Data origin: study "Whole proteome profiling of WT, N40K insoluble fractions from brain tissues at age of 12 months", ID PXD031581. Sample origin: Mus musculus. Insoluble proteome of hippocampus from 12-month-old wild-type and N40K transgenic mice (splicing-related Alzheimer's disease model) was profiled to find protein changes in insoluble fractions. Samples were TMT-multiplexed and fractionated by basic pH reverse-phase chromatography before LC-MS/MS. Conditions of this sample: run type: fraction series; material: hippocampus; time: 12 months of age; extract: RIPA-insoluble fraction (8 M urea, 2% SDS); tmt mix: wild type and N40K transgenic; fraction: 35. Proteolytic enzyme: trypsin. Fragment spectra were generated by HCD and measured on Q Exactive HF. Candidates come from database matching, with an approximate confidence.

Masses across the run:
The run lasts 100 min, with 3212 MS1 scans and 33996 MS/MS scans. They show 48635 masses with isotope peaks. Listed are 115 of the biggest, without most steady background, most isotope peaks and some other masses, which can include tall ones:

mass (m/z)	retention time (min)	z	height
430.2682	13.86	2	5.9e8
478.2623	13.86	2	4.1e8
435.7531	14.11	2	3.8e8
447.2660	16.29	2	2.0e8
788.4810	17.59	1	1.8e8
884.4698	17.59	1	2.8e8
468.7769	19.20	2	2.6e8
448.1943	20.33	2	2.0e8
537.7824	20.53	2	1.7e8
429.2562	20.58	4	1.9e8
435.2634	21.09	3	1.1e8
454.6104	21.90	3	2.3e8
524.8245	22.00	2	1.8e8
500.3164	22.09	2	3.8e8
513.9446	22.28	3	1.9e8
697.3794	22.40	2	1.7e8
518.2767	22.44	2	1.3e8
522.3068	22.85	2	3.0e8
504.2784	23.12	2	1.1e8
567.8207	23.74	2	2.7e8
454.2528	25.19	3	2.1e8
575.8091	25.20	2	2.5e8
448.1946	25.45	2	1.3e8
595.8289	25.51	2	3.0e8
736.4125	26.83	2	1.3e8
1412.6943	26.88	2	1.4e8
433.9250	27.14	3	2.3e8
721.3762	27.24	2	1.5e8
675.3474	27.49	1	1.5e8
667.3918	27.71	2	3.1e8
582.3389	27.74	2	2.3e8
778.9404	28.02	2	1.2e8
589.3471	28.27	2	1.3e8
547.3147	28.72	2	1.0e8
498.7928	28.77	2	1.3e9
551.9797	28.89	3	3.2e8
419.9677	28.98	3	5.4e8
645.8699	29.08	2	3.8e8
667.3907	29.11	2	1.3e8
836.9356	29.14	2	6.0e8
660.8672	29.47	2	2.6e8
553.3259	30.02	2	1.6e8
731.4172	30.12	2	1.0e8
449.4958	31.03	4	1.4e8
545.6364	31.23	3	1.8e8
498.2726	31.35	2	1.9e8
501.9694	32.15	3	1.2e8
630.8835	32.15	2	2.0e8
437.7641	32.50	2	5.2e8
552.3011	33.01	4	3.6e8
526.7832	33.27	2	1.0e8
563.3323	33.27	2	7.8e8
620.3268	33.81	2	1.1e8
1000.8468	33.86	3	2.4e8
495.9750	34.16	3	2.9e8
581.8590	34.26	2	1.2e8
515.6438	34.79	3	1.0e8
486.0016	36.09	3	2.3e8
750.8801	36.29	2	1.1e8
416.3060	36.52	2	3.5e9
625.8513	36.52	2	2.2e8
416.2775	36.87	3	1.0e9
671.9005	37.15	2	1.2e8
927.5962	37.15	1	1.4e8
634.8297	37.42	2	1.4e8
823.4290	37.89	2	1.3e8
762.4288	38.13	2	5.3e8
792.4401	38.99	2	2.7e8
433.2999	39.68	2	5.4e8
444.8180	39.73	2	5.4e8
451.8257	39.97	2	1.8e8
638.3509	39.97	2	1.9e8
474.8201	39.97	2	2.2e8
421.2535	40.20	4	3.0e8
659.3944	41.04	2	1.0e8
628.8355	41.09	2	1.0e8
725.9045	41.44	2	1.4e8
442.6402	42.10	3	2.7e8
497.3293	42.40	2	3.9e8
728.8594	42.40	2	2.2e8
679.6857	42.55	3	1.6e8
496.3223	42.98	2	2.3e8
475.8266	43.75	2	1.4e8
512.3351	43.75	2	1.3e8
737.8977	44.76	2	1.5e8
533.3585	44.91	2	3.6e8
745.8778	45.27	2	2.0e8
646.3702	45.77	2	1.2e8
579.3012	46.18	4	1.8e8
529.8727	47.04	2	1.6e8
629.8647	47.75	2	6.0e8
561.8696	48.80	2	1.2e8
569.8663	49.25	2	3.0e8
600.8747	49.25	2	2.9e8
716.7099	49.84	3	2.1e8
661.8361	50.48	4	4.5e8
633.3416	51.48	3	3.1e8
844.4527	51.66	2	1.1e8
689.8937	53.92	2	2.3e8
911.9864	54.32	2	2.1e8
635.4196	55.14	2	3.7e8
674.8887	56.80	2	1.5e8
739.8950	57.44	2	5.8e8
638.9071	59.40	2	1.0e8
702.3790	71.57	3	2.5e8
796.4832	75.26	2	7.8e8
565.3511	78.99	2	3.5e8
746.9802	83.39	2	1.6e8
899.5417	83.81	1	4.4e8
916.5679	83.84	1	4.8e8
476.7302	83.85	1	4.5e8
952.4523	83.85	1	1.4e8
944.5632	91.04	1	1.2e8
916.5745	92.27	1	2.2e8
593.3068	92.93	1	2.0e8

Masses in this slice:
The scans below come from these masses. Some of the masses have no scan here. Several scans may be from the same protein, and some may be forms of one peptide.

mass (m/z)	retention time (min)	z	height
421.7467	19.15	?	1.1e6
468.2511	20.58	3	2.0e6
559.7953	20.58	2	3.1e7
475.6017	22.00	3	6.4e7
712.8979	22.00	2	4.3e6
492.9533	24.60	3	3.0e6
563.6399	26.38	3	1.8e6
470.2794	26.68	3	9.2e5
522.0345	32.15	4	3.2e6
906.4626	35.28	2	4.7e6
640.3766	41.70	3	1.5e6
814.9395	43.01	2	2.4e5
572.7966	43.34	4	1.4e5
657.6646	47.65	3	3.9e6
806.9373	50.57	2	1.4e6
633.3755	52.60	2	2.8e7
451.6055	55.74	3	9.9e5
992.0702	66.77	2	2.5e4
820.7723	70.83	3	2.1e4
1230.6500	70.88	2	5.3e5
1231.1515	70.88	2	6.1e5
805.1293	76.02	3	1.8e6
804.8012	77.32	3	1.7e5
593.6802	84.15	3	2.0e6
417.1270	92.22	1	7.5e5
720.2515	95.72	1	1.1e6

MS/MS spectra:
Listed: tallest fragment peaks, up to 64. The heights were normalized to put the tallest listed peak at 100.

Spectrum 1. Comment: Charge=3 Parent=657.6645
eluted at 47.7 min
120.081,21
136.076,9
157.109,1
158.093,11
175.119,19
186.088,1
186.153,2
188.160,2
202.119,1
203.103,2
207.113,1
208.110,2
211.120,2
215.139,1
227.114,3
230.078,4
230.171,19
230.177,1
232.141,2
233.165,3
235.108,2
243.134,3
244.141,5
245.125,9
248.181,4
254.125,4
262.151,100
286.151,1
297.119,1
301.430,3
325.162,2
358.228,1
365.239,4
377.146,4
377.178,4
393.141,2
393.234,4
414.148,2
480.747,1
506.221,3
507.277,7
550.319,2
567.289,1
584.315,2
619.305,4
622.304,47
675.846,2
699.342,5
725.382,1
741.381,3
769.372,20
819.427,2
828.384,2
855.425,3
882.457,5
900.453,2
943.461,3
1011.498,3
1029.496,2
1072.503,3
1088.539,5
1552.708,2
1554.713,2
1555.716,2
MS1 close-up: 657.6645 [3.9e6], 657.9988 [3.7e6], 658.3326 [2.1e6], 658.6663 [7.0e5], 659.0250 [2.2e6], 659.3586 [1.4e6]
Putative peptide: [+229.1629]-YNDFIEANRIEDSR
Confidence in the match: 0.99
From: Rho GTPase-activating protein 23 (Arhgap23, Q69ZH9)
Annotated peaks:
ion	m/z
Imm-F	120.081
Imm-Y	136.076
y1-H2O	157.109
y1-NH3	158.093
y1	175.119
internal AN	186.088
internal IE-CO	215.139
internal ND	230.078
whole tag	230.171
internal IE	243.134
y2-H2O	244.141
y2-NH3	245.125
y2	262.151
a1	365.239
internal NDF	377.146
y3	377.178
b1	393.234
y8(2+)	480.747
y4	506.221
b2	507.277
y5	619.305
b3	622.304
a4	741.381
b4	769.372
b12(2+)	855.425
b5	882.457
y8-NH3	943.461
b6	1011.498
y9-NH3	1072.503

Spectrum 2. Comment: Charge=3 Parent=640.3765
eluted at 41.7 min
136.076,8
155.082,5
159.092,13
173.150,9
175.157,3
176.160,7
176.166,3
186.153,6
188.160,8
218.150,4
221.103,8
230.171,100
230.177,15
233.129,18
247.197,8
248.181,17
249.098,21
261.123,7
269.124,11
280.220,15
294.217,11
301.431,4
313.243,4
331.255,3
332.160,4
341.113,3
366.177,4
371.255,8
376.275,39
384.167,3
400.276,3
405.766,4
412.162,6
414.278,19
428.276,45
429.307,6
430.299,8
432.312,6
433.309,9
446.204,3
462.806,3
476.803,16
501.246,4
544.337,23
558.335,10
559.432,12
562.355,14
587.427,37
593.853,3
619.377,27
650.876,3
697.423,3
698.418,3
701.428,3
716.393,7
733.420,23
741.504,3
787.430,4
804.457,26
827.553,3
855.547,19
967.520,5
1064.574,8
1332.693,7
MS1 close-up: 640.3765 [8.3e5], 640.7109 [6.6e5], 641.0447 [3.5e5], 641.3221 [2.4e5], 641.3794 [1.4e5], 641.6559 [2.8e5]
Putative peptide: [+229.1629]-K[+229.1629]PGNPYANGWK[+229.1629]
Confidence in the match: 0.99
From: RNA binding protein fox-1 homolog 3 (Rbfox3, Q8BIF2)
Annotated peaks:
ion	m/z
Imm-Y	136.076
internal PG	155.082
Imm-W	159.092
whole tag	230.171
internal PY-CO	233.129
internal PY	261.123
internal PGN	269.124
b1(2+)	294.217
internal PYA	332.160
internal PGNP	366.177
b3(2+)	371.255
y1	376.275
b4(2+)	428.276
internal NPYA	446.204
b5(2+)	476.803
b6(2+)	558.335
a1	559.432
y2	562.355
b1	587.427
b7(2+)	593.853
y3	619.377
b8(2+)	650.876
y4-NH3	716.393
y4	733.420
b3	741.504
y5-NH3	787.430
y5	804.457
a4	827.553
b4	855.547
y6	967.520
y7	1064.574
y10	1332.693

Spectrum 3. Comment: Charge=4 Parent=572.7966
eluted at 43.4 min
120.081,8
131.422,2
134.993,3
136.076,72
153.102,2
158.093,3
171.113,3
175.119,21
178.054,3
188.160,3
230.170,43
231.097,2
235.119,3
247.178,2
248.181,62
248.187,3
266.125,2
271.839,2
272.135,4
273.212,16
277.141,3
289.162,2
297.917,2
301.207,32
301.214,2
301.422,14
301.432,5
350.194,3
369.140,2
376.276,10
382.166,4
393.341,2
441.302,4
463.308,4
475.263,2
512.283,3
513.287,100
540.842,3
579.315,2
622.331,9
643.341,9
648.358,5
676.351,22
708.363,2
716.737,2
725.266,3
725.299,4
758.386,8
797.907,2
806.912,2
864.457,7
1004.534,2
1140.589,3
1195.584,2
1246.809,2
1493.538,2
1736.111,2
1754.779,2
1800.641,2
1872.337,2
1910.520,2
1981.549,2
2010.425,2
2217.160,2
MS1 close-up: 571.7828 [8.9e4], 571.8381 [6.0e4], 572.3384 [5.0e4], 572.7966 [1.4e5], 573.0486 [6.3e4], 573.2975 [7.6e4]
Putative peptide: [+229.1629]-APDYPTEGAHRLEFSVNR
Confidence in the match: 0.99
From: NIF3-like protein 1 (Nif3l1, Q9EQ80)
Annotated peaks:
ion	m/z
Imm-F	120.081
Imm-Y	136.076
y1-NH3	158.093
y1	175.119
whole tag	230.170
internal TE	231.097
internal GAH	266.125
y2-NH3	272.135
a1	273.212
y2	289.162
b1	301.207
y4	475.263
b3	513.287
y9(2+)	579.315
y5	622.331
y11(2+)	643.341
a4	648.358
b4	676.351
y13(2+)	758.386
y14-H2O(2+)	797.907
y14(2+)	806.912
y7	864.457
y9-NH3	1140.589

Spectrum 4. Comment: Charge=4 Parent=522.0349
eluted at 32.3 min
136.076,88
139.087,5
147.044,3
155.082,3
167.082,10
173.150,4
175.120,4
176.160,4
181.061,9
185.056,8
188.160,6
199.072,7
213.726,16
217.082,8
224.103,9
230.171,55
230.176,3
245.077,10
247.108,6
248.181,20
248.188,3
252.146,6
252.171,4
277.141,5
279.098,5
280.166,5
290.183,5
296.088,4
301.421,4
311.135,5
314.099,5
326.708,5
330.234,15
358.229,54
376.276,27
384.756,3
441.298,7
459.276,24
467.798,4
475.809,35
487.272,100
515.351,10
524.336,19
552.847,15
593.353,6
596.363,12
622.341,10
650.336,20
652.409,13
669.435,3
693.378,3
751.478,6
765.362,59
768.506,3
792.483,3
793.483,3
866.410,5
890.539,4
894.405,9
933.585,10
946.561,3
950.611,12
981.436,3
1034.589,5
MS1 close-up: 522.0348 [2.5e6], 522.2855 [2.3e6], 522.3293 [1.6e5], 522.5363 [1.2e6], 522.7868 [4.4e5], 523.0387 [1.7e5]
Putative peptide: [+229.1629]-QEYDESGPS[-18.0106]IVHRK[+229.1629]
Confidence in the match: 0.90
From: Actin, cytoplasmic 2 (Actg1, P63260) (or a close relative)
Annotated peaks:
ion	m/z
Imm-Y	136.076
internal PS[-18.0106]-CO	139.087
internal GP	155.082
internal PS[-18.0106]	167.082
internal ES-H2O	199.072
internal ES	217.082
internal GPS[-18.0106]	224.103
whole tag	230.171
internal DE	245.077
internal YD	279.098
internal PS[-18.0106]I	280.166
internal SGPS[-18.0106]	311.135
y3-NH3(2+)	326.708
a1	330.234
b1	358.229
y1	376.276
y4(2+)	384.756
y5(2+)	441.298
a2	459.276
y6(2+)	475.809
b2	487.272
y2-NH3	515.351
y7(2+)	524.336
y8(2+)	552.847
y9(2+)	596.363
a3	622.341
b3	650.336
y3-NH3	652.409
y3	669.435
y4-NH3	751.478
b4	765.362
y4	768.506
a5	866.410
b5	894.405
y6-NH3	933.585
y6	950.611
b6	981.436

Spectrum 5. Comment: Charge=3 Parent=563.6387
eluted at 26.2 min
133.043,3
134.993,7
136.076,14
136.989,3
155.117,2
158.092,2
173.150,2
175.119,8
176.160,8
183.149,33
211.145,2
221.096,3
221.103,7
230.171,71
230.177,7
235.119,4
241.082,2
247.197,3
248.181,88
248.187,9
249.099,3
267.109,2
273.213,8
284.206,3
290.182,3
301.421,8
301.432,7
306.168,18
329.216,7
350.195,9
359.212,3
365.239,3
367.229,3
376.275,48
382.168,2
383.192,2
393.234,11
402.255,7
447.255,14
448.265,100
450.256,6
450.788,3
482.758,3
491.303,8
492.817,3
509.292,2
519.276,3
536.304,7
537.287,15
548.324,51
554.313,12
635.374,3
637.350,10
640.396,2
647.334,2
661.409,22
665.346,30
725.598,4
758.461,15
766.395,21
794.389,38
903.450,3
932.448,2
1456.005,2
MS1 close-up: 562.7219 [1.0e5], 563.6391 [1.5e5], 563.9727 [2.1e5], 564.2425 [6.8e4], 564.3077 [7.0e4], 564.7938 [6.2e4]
Putative peptide: [+229.1629]-YGSQEHPIGDK[+229.1629]
Confidence in the match: 0.99
From: Ras GTPase-activating protein 3 (Rasa3, Q60790)
Annotated peaks:
ion	m/z
Imm-Y	136.076
internal PI-CO	183.149
internal PI	211.145
whole tag	230.171
internal HP	235.119
internal EH-H2O	249.099
internal EH	267.109
a1	365.239
y1	376.275
internal PIGD	383.192
b1	393.234
y6(2+)	448.265
b2	450.256
y2	491.303
a3	509.292
b3-H2O	519.276
b3	537.287
y3	548.324
a4	637.350
b4-H2O	647.334
y4	661.409
b4	665.346
y5	758.461
a5	766.395
b5	794.389

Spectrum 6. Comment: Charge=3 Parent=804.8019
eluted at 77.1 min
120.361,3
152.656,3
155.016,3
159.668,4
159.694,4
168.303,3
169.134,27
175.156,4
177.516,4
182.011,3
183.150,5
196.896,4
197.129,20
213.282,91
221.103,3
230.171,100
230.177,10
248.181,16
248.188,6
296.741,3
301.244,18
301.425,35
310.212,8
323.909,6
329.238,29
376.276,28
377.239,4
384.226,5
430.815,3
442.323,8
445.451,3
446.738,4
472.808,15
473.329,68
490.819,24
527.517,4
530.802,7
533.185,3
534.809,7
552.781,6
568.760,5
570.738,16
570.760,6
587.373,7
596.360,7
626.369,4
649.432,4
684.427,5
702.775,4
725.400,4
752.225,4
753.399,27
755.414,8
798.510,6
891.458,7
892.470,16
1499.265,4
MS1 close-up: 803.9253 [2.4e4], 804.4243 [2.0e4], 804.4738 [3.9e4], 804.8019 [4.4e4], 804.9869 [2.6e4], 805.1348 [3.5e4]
Putative peptide: [+229.1629]-VAPEEHPVLLTEAPLNPK[+229.1629]
Confidence in the match: 0.90
From: Actin, cytoplasmic 2 (Actg1, P63260) (or a close relative)
Annotated peaks:
ion	m/z
whole tag	230.171
a1	301.244
internal PVL	310.212
b1	329.238
y1	376.276
b6(2+)	446.738
y2	473.329
y3	587.373
b4	626.369
b5	755.414
b6	892.470

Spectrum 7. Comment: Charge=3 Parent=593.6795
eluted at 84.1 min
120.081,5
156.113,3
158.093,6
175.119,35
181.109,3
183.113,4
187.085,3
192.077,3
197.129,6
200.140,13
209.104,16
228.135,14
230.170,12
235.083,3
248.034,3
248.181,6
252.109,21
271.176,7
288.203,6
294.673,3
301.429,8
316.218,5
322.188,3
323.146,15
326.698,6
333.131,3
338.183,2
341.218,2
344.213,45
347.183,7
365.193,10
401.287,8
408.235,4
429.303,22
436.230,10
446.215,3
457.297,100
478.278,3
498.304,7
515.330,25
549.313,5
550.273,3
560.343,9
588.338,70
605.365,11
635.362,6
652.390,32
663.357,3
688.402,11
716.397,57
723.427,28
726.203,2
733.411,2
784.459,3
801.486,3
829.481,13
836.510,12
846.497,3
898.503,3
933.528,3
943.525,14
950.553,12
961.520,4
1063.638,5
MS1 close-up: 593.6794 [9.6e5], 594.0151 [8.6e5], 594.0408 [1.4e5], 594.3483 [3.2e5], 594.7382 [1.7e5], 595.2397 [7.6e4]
Putative peptide: [+229.1629]-NLMQLNLAHNILR
Confidence in the match: 0.99
From: Prolargin (Prelp, Q9JK53)
Annotated peaks:
ion	m/z
y1-NH3	158.093
y1	175.119
internal AH-CO	181.109
internal LN-CO	200.140
internal AH	209.104
internal LN	228.135
whole tag	230.170
internal HN	252.109
y2-NH3	271.176
y2	288.203
a1	316.218
internal LAH	322.188
internal AHN	323.146
y5(2+)	326.698
internal LNL	341.218
b1	344.213
internal HNI	365.193
y3	401.287
a2	429.303
internal NLAH	436.230
b2	457.297
internal HNIL	478.278
y4-NH3	498.304
y4	515.330
a3	560.343
b3	588.338
y5-NH3	635.362
y5	652.390
a4	688.402
b4	716.397
y6	723.427
a5	801.486
b5	829.481
y7	836.510
y8-NH3	933.528
b6	943.525
y8	950.553
y9	1063.638

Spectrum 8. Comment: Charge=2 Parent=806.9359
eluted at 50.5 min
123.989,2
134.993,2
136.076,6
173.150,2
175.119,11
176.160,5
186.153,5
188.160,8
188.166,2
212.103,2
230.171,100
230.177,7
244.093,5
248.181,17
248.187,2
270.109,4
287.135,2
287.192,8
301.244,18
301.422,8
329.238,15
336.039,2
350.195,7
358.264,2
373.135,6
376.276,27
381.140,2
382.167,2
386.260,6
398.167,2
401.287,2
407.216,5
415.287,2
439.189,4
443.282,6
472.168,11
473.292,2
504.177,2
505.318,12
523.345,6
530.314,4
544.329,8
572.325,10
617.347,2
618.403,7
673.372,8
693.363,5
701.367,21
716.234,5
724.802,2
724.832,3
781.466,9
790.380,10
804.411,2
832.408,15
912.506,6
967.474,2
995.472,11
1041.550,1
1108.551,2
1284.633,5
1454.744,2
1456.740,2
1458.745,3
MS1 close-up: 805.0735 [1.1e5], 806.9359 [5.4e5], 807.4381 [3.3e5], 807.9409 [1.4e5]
Putative peptide: [+229.1629]-VNEEMYIEK[+229.1629]
Confidence in the match: 0.99
From: Isoform 2 of Calcium-dependent secretion activator 2 (Cadps2, Q8BYR5-2) (or a close relative)
Annotated peaks:
ion	m/z
Imm-Y	136.076
whole tag	230.171
a1	301.244
b1	329.238
y1-H2O	358.264
internal NEE	373.135
y1	376.276
a2	415.287
b2	443.282
internal NEEM	504.177
y2	505.318
a3	544.329
b3	572.325
y3	618.403
a4	673.372
b4	701.367
y4	781.466
a5	804.411
b5	832.408
y5	912.506
a6	967.474
b6	995.472
y6	1041.550
b7	1108.551
y8	1284.633

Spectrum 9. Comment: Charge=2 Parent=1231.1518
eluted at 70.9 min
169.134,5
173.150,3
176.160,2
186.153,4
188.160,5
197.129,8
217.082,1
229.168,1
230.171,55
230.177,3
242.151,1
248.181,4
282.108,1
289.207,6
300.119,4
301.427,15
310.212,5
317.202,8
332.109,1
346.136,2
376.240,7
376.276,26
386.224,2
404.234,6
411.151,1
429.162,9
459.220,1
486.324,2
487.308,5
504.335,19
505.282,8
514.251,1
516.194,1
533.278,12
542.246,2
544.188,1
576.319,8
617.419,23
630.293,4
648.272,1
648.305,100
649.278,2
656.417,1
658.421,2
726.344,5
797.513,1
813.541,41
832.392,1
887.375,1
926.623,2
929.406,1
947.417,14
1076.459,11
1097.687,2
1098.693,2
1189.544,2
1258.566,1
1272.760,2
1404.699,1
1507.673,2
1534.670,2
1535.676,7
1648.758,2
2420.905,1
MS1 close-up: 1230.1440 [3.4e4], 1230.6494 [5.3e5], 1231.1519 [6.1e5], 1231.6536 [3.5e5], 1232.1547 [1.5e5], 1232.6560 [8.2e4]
Putative peptide: [+229.1629]-SSEDPSDEISSGNIPVLQK[+229.1629] at M+1
Confidence in the match: 0.99
From: E3 ubiquitin-protein ligase MIB1 (Mib1, Q80SY4)
Annotated peaks:
ion	m/z
internal PV-CO	169.134
internal PV	197.129
internal SE	217.082
whole tag	230.171
internal LQ	242.151
internal DPS-H2O	282.108
a1	289.207
internal DPS	300.119
internal IPV	310.212
b1	317.202
internal SED	332.109
internal SSGN	346.136
a2	376.240
y1	376.276
b2-H2O	386.224
b2	404.234
internal SEDP	429.162
y2-H2O	486.324
y2-NH3	487.308
y2	504.335
a3	505.282
b3	533.278
internal PSDEI	542.246
y3	617.419
b4-H2O	630.293
b4	648.305
y5	813.541
b6	832.392
y6	926.623
b7-H2O	929.406
b7	947.417
b8	1076.459
y8	1097.687
y8 M+1	1098.693
b9	1189.544
b10-H2O	1258.566
b13	1534.670
b13 M+1	1535.676

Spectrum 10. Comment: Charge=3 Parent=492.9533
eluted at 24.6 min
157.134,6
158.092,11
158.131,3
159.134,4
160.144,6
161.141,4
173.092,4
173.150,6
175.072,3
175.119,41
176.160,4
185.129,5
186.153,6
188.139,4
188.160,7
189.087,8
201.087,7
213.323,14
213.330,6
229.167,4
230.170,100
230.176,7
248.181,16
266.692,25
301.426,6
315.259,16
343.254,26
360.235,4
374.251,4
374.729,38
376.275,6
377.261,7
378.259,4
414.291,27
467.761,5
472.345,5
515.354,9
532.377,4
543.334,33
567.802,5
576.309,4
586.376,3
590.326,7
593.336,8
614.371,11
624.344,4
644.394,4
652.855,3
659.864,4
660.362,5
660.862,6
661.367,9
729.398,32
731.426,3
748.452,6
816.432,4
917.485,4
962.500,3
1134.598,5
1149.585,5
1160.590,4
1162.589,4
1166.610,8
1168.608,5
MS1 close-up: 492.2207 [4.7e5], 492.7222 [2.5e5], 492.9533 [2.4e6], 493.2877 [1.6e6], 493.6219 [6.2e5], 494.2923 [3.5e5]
Putative peptide: [+229.1629]-IATATLM[+15.9949]LQNR
Confidence in the match: 0.90
From: Cingulin-like protein 1 (Cgnl1, Q6AW69)
Annotated peaks:
ion	m/z
y1-NH3	158.092
y1	175.119
whole tag	230.170
a1	315.259
b1	343.254
b2	414.291
y10(2+)	567.802
b4	586.376
y8	962.500
y10	1134.598

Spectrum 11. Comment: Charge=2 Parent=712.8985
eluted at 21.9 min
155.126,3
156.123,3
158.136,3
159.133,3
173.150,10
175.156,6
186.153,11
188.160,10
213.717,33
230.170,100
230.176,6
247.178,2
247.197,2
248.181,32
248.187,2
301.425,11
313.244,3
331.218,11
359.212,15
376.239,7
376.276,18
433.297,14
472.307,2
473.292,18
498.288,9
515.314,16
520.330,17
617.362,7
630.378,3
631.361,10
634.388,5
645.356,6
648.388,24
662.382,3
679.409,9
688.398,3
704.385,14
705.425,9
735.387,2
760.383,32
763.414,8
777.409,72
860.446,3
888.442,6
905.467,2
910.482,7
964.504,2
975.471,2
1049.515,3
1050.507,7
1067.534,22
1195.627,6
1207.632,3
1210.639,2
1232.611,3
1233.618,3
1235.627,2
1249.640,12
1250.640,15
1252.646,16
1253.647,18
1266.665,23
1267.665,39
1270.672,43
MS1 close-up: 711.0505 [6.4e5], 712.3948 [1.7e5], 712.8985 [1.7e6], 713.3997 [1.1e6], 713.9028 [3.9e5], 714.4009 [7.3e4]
Putative peptide: [+229.1629]-ERFDQSGK[+229.1629]
Confidence in the match: 0.99
From: Tubulin polymerization-promoting protein (Tppp, Q7TQD2)
Annotated peaks:
ion	m/z
whole tag	230.170
a1	331.218
b1	359.212
y1	376.276
y2	433.297
b2-NH3	498.288
b2	515.314
y3	520.330
y4-H2O	630.378
y4-NH3	631.361
a3	634.388
b3-NH3	645.356
y4	648.388
b3	662.382
precursor-NH3(2+)	704.385
b4-NH3	760.383
y5	763.414
b4	777.409
b5-NH3	888.442
b5	905.467
y6	910.482
b6-NH3	975.471
b7	1049.515

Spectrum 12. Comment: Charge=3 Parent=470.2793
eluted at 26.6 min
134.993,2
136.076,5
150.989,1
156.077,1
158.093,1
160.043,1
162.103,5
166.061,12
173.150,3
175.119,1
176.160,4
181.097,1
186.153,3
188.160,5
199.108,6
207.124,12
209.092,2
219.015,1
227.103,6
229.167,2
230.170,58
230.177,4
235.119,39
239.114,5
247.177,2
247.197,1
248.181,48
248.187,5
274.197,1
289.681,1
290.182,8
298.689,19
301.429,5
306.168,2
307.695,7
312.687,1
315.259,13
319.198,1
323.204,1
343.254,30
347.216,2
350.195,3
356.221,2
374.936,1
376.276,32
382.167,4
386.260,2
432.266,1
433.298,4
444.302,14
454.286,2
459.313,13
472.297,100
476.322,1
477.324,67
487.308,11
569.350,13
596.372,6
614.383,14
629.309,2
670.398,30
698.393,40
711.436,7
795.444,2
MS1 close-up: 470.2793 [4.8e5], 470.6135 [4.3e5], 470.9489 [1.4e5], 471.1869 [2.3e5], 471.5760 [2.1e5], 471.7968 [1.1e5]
Putative peptide: [+229.1629]-LEPEPHTK[+229.1629]
Confidence in the match: 0.99
From: Syntaxin-18 (Stx18, Q8VDS8)
Annotated peaks:
ion	m/z
internal EP-CO	199.108
internal PH-CO	207.124
internal EP-H2O	209.092
internal EP	227.103
whole tag	230.170
internal PH	235.119
internal HT	239.114
y3-H2O(2+)	298.689
y3(2+)	307.695
a1	315.259
b1	343.254
y4-H2O(2+)	347.216
y4(2+)	356.221
y1	376.276
a2	444.302
b2-H2O	454.286
y2-H2O	459.313
b2	472.297
y2	477.324
b3	569.350
y3-H2O	596.372
y3	614.383
a4	670.398
b4	698.393
y4	711.436
b5	795.444

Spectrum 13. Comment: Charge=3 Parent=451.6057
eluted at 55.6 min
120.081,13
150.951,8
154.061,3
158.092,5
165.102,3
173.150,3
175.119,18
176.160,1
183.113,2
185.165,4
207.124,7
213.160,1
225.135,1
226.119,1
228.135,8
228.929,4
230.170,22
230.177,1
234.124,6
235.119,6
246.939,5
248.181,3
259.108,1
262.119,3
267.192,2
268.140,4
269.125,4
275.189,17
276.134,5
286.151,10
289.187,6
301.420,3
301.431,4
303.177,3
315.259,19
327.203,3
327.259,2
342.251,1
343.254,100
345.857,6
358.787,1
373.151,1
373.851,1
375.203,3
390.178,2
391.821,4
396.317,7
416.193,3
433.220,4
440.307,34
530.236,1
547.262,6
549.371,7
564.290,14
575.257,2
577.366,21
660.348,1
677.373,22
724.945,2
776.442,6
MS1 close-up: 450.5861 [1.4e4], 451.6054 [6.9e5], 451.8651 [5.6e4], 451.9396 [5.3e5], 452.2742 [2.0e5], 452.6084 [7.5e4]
Putative peptide: [+229.1629]-LPHVLNFQR
Confidence in the match: 0.99
From: Cingulin-like protein 1 (Cgnl1, Q6AW69)
Annotated peaks:
ion	m/z
Imm-F	120.081
y1-NH3	158.092
y1	175.119
internal VL-CO	185.165
internal PH-CO	207.124
internal VL	213.160
internal LN	228.135
whole tag	230.170
internal NF-CO	234.124
internal PH	235.119
internal NF	262.119
internal FQ	276.134
y2-NH3	286.151
b3(2+)	289.187
y2	303.177
a1	315.259
internal VLN	327.203
b1	343.254
internal LNF	375.203
internal NFQ	390.178
y3-NH3	433.220
b2	440.307
y4-NH3	547.262
a3	549.371
y4	564.290
b3	577.366
y5-NH3	660.348
y5	677.373
y6	776.442

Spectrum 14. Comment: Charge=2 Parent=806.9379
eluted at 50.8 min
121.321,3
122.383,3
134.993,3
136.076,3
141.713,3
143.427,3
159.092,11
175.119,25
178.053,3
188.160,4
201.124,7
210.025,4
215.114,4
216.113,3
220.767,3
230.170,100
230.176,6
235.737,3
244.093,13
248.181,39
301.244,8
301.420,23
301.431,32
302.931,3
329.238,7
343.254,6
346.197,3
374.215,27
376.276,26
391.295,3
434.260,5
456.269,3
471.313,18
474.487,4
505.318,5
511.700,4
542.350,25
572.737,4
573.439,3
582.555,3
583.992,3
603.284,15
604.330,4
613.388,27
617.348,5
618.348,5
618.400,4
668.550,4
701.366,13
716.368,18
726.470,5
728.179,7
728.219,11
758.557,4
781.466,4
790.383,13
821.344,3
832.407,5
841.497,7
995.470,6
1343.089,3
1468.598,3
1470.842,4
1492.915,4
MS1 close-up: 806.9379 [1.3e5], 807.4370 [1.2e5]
Same precursor as scan 8 and at about the same time. Recurring here: scan 8's b1, b4, b5, b6, y1, y2, y3 and y4.
Putative peptide: [+229.1629]-VNEEMYIEK[+229.1629]
Confidence in the match: 0.90
From: Isoform 2 of Calcium-dependent secretion activator 2 (Cadps2, Q8BYR5-2) (or a close relative)
Annotated peaks:
ion	m/z
Imm-Y	136.076
whole tag	230.170
a1	301.244
b1	329.238
y1	376.276
y2	505.318
y3	618.400
b4	701.366
y4	781.466
b5	832.407
b6	995.470

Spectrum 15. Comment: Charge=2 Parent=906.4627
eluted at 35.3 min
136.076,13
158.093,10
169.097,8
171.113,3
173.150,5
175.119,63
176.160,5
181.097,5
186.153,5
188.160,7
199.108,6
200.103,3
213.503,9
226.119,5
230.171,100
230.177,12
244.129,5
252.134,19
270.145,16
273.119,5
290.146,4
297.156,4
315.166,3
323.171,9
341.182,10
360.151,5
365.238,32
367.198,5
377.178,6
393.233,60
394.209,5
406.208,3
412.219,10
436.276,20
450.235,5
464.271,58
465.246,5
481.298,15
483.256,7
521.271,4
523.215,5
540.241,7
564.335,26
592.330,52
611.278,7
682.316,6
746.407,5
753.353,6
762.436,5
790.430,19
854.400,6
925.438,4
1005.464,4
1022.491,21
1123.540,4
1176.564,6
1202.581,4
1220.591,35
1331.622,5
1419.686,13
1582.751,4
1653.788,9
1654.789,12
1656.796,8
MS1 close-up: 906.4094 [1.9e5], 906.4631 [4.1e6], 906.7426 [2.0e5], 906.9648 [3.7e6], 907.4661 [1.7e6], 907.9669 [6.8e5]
Putative peptide: [+229.1629]-YAQPTPATAAAYSDR
Confidence in the match: 0.99
From: a variant or close relative of RNA binding protein fox-1 homolog 3 (Rbfox3, Q8BIF2)
Annotated peaks:
ion	m/z
Imm-Y	136.076
y1-NH3	158.093
internal PA	169.097
internal PT-CO	171.113
y1	175.119
internal PT-H2O	181.097
internal PT	199.108
internal AQ	200.103
internal QP	226.119
whole tag	230.171
internal ATA	244.129
internal TPA-H2O	252.134
internal TPA	270.145
y2-NH3	273.119
y2	290.146
internal AQP	297.156
internal ATAA	315.166
internal PATA	341.182
y3-NH3	360.151
a1	365.238
internal PTPA	367.198
y3	377.178
b1	393.233
internal PATAA	412.219
a2	436.276
b2	464.271
internal PATAAA	483.256
y4-NH3	523.215
y4	540.241
a3	564.335
b3	592.330
y5	611.278
y6	682.316
y7	753.353
a5	762.436
b5	790.430
y8	854.400
y9	925.438
y10-NH3	1005.464
y10	1022.491
y11	1123.540
y12-H2O	1202.581
y12	1220.591
y13-NH3	1331.622
y14	1419.686

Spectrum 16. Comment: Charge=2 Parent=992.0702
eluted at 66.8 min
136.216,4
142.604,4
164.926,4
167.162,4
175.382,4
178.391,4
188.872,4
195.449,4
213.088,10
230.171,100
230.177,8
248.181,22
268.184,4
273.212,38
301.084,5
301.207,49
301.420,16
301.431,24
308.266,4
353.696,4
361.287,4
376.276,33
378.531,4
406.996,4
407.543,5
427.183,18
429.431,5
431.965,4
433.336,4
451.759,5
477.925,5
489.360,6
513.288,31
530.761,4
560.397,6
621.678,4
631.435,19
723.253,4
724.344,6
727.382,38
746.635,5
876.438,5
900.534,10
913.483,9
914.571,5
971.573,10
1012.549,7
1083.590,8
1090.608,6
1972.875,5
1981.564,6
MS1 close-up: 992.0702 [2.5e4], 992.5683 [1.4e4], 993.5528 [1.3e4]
Putative peptide: [+229.1629]-APDVDVSVAGPDAALK[+229.1629]
Confidence in the match: 0.90
From: AHNAK nucleoprotein (Ahnak, E9Q616)
Annotated peaks:
ion	m/z
internal PD	213.088
whole tag	230.171
a1	273.212
b1	301.207
y1	376.276
internal PDVD	427.183
y2	489.360
b3	513.288
y3	560.397
y4	631.435
b5	727.382
y7	900.534
b7	913.483
y8	971.573
b8	1012.549
b9	1083.590

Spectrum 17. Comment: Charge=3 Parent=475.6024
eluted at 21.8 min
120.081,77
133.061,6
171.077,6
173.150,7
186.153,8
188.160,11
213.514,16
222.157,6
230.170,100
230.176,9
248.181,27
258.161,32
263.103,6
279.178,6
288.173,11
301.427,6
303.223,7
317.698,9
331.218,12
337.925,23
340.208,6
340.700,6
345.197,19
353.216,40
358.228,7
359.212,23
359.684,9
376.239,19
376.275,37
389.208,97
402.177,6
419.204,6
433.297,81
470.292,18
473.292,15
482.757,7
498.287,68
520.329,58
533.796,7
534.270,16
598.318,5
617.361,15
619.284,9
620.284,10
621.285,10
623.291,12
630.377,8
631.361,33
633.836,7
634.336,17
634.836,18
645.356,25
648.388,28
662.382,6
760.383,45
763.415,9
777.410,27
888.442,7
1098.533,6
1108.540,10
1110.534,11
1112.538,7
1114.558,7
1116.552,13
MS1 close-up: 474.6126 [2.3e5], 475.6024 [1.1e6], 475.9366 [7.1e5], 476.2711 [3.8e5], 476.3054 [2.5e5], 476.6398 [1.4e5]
Same neutral mass as scan 11, at another charge and at about the same time. The peaks in common include that scan's b1, b3, b4, y1, y2, y3, y4 and y5.
Putative peptide: [+229.1629]-ERFDQSGK[+229.1629]
Confidence in the match: 0.99
From: Tubulin polymerization-promoting protein (Tppp, Q7TQD2)
Annotated peaks:
ion	m/z
Imm-F	120.081
whole tag	230.170
b2(2+)	258.161
internal FD	263.103
a1	331.218
b1	359.212
y1	376.275
b4(2+)	389.208
internal RFD	419.204
y2	433.297
b2-NH3	498.287
y3	520.329
y7(2+)	533.796
y4-H2O	630.377
y4-NH3	631.361
b3-NH3	645.356
y4	648.388
b3	662.382
b4-NH3	760.383
y5	763.415
b4	777.410
b5-NH3	888.442

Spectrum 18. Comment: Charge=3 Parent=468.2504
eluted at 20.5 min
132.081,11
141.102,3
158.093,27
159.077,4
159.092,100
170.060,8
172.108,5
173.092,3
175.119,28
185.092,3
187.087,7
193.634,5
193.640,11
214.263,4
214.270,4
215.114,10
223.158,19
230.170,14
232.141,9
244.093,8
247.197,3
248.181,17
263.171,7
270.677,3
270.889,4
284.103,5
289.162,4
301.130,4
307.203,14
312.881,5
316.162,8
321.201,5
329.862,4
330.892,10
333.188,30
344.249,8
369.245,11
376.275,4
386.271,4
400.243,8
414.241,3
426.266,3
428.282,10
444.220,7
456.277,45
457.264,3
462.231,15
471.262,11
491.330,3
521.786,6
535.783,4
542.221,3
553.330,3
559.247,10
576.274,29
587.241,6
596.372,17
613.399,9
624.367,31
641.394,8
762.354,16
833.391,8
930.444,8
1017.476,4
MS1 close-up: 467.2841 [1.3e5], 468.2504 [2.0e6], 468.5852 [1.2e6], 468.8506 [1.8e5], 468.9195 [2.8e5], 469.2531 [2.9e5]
Putative peptide: [+229.1629]-RSPAWNETGR
Confidence in the match: 0.99
From: Trinucleotide repeat-containing gene 6B protein (Tnrc6b, Q8BKI2)
Annotated peaks:
ion	m/z
y1-NH3	158.093
internal TG	159.077
Imm-W	159.092
y1	175.119
internal SP	185.092
b1(2+)	193.640
y2-NH3	215.114
whole tag	230.170
y2	232.141
internal NE	244.093
internal WN	301.130
y3-NH3	316.162
b4(2+)	321.201
y3	333.188
b1	386.271
b5(2+)	414.241
y4-H2O	444.220
b2-NH3	456.277
y4	462.231
b6(2+)	471.262
b7(2+)	535.783
b3-NH3	553.330
y5-NH3	559.247
y5	576.274
a4	613.399
b4-NH3	624.367
b4	641.394
y6	762.354
y7	833.391
y8	930.444
y9	1017.476

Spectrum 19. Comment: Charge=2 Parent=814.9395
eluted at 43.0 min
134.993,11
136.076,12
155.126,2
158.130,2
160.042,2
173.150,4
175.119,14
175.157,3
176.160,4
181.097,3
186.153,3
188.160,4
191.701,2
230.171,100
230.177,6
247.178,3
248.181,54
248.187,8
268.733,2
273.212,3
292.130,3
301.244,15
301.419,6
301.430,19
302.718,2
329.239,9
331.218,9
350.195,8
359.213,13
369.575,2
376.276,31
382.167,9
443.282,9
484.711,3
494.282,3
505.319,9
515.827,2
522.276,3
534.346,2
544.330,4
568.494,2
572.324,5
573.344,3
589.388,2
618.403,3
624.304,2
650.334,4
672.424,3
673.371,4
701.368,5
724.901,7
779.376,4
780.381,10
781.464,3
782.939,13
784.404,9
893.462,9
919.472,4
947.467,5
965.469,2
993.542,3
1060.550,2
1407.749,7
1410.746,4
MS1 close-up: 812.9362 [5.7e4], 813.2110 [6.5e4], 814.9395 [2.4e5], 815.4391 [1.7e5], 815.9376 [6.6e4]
Compared with scan 14, the neutral mass is about 16.00 Da heavier. The peaks in common include that scan's b1, b4, y1, y2, y3 and y4.
Putative peptide: [+229.1629]-VNEEM[+15.9949]YIEK[+229.1629]
Confidence in the match: 0.99
From: Isoform 2 of Calcium-dependent secretion activator 2 (Cadps2, Q8BYR5-2) (or a close relative)
Annotated peaks:
ion	m/z
Imm-Y	136.076
whole tag	230.171
a1	301.244
b1	329.239
y1	376.276
b2	443.282
y2	505.319
a3	544.330
b3	572.324
y3	618.403
a4	673.371
b4	701.368
y4	781.464
precursor-CH4SO(2+)	782.939
b5-CH4SO	784.404
b6-CH4SO	947.467
y6-CH4SO	993.542
b7-CH4SO	1060.550

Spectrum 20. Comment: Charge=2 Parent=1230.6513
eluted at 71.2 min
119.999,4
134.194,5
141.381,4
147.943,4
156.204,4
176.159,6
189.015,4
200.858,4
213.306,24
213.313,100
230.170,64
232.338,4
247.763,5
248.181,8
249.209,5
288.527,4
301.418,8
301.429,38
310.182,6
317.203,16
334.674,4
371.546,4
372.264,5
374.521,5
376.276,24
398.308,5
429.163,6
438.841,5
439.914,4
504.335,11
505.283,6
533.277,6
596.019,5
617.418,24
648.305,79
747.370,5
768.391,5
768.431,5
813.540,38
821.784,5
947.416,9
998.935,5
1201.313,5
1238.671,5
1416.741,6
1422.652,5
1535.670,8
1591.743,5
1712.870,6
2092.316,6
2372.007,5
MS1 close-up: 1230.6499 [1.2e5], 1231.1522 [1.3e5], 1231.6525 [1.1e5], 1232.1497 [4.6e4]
Putative peptide: [+229.1629]-SSEDPSDEISSGNIPVLQK[+229.1629]
Confidence in the match: 0.90
From: E3 ubiquitin-protein ligase MIB1 (Mib1, Q80SY4)
Annotated peaks:
ion	m/z
whole tag	230.170
b1	317.203
y1	376.276
internal SEDP	429.163
y2	504.335
a3	505.283
b3	533.277
y3	617.418
b4	648.305
y5	813.540
b7	947.416

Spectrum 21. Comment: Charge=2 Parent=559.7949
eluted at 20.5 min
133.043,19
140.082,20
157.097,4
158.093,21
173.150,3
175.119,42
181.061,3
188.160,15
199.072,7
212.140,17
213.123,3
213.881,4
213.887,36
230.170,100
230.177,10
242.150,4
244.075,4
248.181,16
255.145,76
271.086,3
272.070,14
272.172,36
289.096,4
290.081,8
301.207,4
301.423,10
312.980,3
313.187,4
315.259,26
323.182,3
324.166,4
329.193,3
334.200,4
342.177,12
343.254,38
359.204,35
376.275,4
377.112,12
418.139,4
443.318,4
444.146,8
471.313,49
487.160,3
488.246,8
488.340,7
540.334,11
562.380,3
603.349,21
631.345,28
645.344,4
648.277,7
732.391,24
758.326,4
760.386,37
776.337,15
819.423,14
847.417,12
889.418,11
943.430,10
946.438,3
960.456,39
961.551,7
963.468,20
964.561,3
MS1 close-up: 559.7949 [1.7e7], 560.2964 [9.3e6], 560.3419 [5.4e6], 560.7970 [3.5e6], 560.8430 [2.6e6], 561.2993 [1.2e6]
Putative peptide: [+229.1629]-LQC[+57.0215]ESPR
Confidence in the match: 0.99
From: Protein phosphatase 1 regulatory subunit 29 (Elfn2, Q68FM6)
Annotated peaks:
ion	m/z
Imm-C(cam)	133.043
y1-NH3	158.093
y1	175.119
whole tag	230.170
y2-NH3	255.145
internal C[+57.0215]E-H2O	272.070
y2	272.172
internal QC[+57.0215]	289.096
internal C[+57.0215]E	290.081
a1	315.259
y3-NH3	342.177
b1	343.254
y3	359.204
internal C[+57.0215]ES	377.112
internal QC[+57.0215]E	418.139
a2	443.318
b2	471.313
y4	488.246
a3	603.349
b3	631.345
y5	648.277
a4	732.391
y6-H2O	758.326
b4	760.386
y6	776.337
a5	819.423
b5	847.417

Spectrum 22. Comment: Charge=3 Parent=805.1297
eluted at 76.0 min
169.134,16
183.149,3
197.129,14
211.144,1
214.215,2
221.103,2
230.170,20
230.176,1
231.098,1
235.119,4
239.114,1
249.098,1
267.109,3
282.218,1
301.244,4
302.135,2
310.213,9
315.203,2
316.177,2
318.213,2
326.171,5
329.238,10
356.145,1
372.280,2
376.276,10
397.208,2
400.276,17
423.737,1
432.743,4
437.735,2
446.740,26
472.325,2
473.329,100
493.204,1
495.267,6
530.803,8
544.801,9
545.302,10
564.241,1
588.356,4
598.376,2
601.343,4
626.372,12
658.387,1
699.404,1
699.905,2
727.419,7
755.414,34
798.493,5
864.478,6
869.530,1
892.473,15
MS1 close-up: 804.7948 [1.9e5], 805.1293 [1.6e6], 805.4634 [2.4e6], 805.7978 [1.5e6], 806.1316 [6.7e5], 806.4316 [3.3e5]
Compared with scan 6, the neutral mass is about 0.98 Da heavier. The peaks in common include scan 6's b1, b4, b5, b6, b6(2+), y1 and y2. Moved by the same mass: that scan's y3 to 588.356.
Putative peptide: [+229.1629]-VAPEEHPVLLTEAPLN[+0.9840]PK[+229.1629]
Confidence in the match: 0.99
From: Actin, cytoplasmic 2 (Actg1, P63260) (or a close relative)
Annotated peaks:
ion	m/z
internal PV-CO	169.134
internal PL-CO	183.149
internal PV	197.129
internal PL	211.144
whole tag	230.170
internal TE	231.098
internal HP	235.119
internal EH-CO	239.114
internal EH-H2O	249.098
internal EH	267.109
a1	301.244
internal TEA	302.135
internal PVL	310.213
internal PLN[+0.9840]	326.171
b1	329.238
internal PEE	356.145
a2	372.280
y1	376.276
internal APLN[+0.9840]	397.208
b2	400.276
b6-H2O(2+)	437.735
b6(2+)	446.740
y2	473.329
internal PEEH	493.204
b7(2+)	495.267
b8(2+)	544.801
b8(2+) M+1	545.302
y3	588.356
a4	598.376
b9(2+)	601.343
b4	626.372
b11-H2O(2+)	699.404
b11-H2O(2+) M+1	699.905
a5	727.419
b5	755.414
y5	798.493
a6	864.478
y6	869.530
b6	892.473

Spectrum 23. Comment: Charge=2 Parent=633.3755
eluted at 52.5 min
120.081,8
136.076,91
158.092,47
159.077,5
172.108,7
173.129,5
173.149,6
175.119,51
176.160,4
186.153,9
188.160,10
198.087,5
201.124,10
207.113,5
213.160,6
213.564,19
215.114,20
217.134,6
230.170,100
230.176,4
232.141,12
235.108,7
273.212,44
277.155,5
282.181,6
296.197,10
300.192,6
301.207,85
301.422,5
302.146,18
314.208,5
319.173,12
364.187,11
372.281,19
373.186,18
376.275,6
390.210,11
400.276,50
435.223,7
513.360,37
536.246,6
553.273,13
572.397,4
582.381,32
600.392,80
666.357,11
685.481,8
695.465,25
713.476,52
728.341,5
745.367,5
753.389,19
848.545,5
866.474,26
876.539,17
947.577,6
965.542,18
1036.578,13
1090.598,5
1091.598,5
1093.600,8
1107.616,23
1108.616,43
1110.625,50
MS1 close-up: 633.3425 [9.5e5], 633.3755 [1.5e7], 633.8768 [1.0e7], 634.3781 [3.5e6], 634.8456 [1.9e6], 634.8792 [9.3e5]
Putative peptide: [+229.1629]-AVLSLYASGR
Confidence in the match: 0.99
From: Actin, cytoplasmic 2 (Actg1, P63260) (or a close relative)
Annotated peaks:
ion	m/z
Imm-Y	136.076
y1-NH3	158.092
internal AS	159.077
internal LS-CO	173.129
y1	175.119
internal LS	201.124
internal YA-CO	207.113
internal VL	213.160
y2-NH3	215.114
whole tag	230.170
y2	232.141
internal YA	235.108
a1	273.212
internal LY	277.155
internal VLS-H2O	282.181
internal LSL-H2O	296.197
internal VLS	300.192
b1	301.207
y3-NH3	302.146
internal LSL	314.208
y3	319.173
internal SLY	364.187
a2	372.281
y4-NH3	373.186
y4	390.210
b2	400.276
internal SLYA	435.223
b3	513.360
y5-NH3	536.246
y5	553.273
a4	572.397
b4-H2O	582.381
b4	600.392
y6	666.357
a5	685.481
b5-H2O	695.465
b5	713.476
y7	753.389
a6	848.545
y8	866.474
b6	876.539
b7	947.577
y9	965.542

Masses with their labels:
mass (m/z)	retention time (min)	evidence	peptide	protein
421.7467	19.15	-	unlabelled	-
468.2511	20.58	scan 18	[+229.1629]-RSPAWNETGR	Tnrc6b
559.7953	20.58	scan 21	[+229.1629]-LQC[+57.0215]ESPR	Elfn2
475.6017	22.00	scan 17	[+229.1629]-ERFDQSGK[+229.1629]	Tppp
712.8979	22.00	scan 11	[+229.1629]-ERFDQSGK[+229.1629]	Tppp
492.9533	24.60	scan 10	[+229.1629]-IATATLM[+15.9949]LQNR	Cgnl1
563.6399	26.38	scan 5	[+229.1629]-YGSQEHPIGDK[+229.1629]	Rasa3
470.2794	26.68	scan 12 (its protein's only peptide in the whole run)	[+229.1629]-LEPEPHTK[+229.1629]	Stx18 (rests on one peptide)
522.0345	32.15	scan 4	[+229.1629]-QEYDESGPS[-18.0106]IVHRK[+229.1629]	Actg1 (or a close relative)
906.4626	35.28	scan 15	[+229.1629]-YAQPTPATAAAYSDR	a variant or close relative of Rbfox3
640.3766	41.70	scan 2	[+229.1629]-K[+229.1629]PGNPYANGWK[+229.1629]	Rbfox3
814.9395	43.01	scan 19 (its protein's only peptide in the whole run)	[+229.1629]-VNEEM[+15.9949]YIEK[+229.1629]	Cadps2 (or a close relative) (rests on one peptide)
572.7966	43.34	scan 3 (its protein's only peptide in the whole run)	[+229.1629]-APDYPTEGAHRLEFSVNR	Nif3l1 (rests on one peptide)
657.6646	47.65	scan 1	[+229.1629]-YNDFIEANRIEDSR	Arhgap23
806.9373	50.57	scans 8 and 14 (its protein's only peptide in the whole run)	[+229.1629]-VNEEMYIEK[+229.1629]	Cadps2 (or a close relative) (rests on one peptide)
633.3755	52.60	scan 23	[+229.1629]-AVLSLYASGR	Actg1 (or a close relative)
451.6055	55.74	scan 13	[+229.1629]-LPHVLNFQR	Cgnl1
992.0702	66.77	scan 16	[+229.1629]-APDVDVSVAGPDAALK[+229.1629]	Ahnak
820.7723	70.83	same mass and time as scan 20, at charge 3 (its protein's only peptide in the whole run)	[+229.1629]-SSEDPSDEISSGNIPVLQK[+229.1629]	Mib1 (rests on one peptide)
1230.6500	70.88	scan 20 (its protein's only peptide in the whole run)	[+229.1629]-SSEDPSDEISSGNIPVLQK[+229.1629]	Mib1 (rests on one peptide)
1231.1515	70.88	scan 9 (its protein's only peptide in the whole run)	[+229.1629]-SSEDPSDEISSGNIPVLQK[+229.1629] at M+1	Mib1 (rests on one peptide)
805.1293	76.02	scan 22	[+229.1629]-VAPEEHPVLLTEAPLN[+0.9840]PK[+229.1629]	Actg1 (or a close relative)
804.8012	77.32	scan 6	[+229.1629]-VAPEEHPVLLTEAPLNPK[+229.1629]	Actg1 (or a close relative)
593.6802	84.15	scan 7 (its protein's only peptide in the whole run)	[+229.1629]-NLMQLNLAHNILR	Prelp (rests on one peptide)
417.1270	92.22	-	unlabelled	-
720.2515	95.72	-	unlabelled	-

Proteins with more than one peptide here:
- Scans 2 and 15: 2 peptides of RNA binding protein fox-1 homolog 3 (Rbfox3, Q8BIF2) or of its close relatives.
- Scans 4, 6, 22 and 23: 3 peptides of Actin, cytoplasmic 2 (Actg1, P63260). These scans cover residues 96-113, 138-147 and 360-373 of its 375 residues. Each could also come from a close relative.
- Scans 10 and 13: 2 peptides of Cingulin-like protein 1 (Cgnl1, Q6AW69). These scans cover residues 140-148 and 495-505 of its 1297 residues.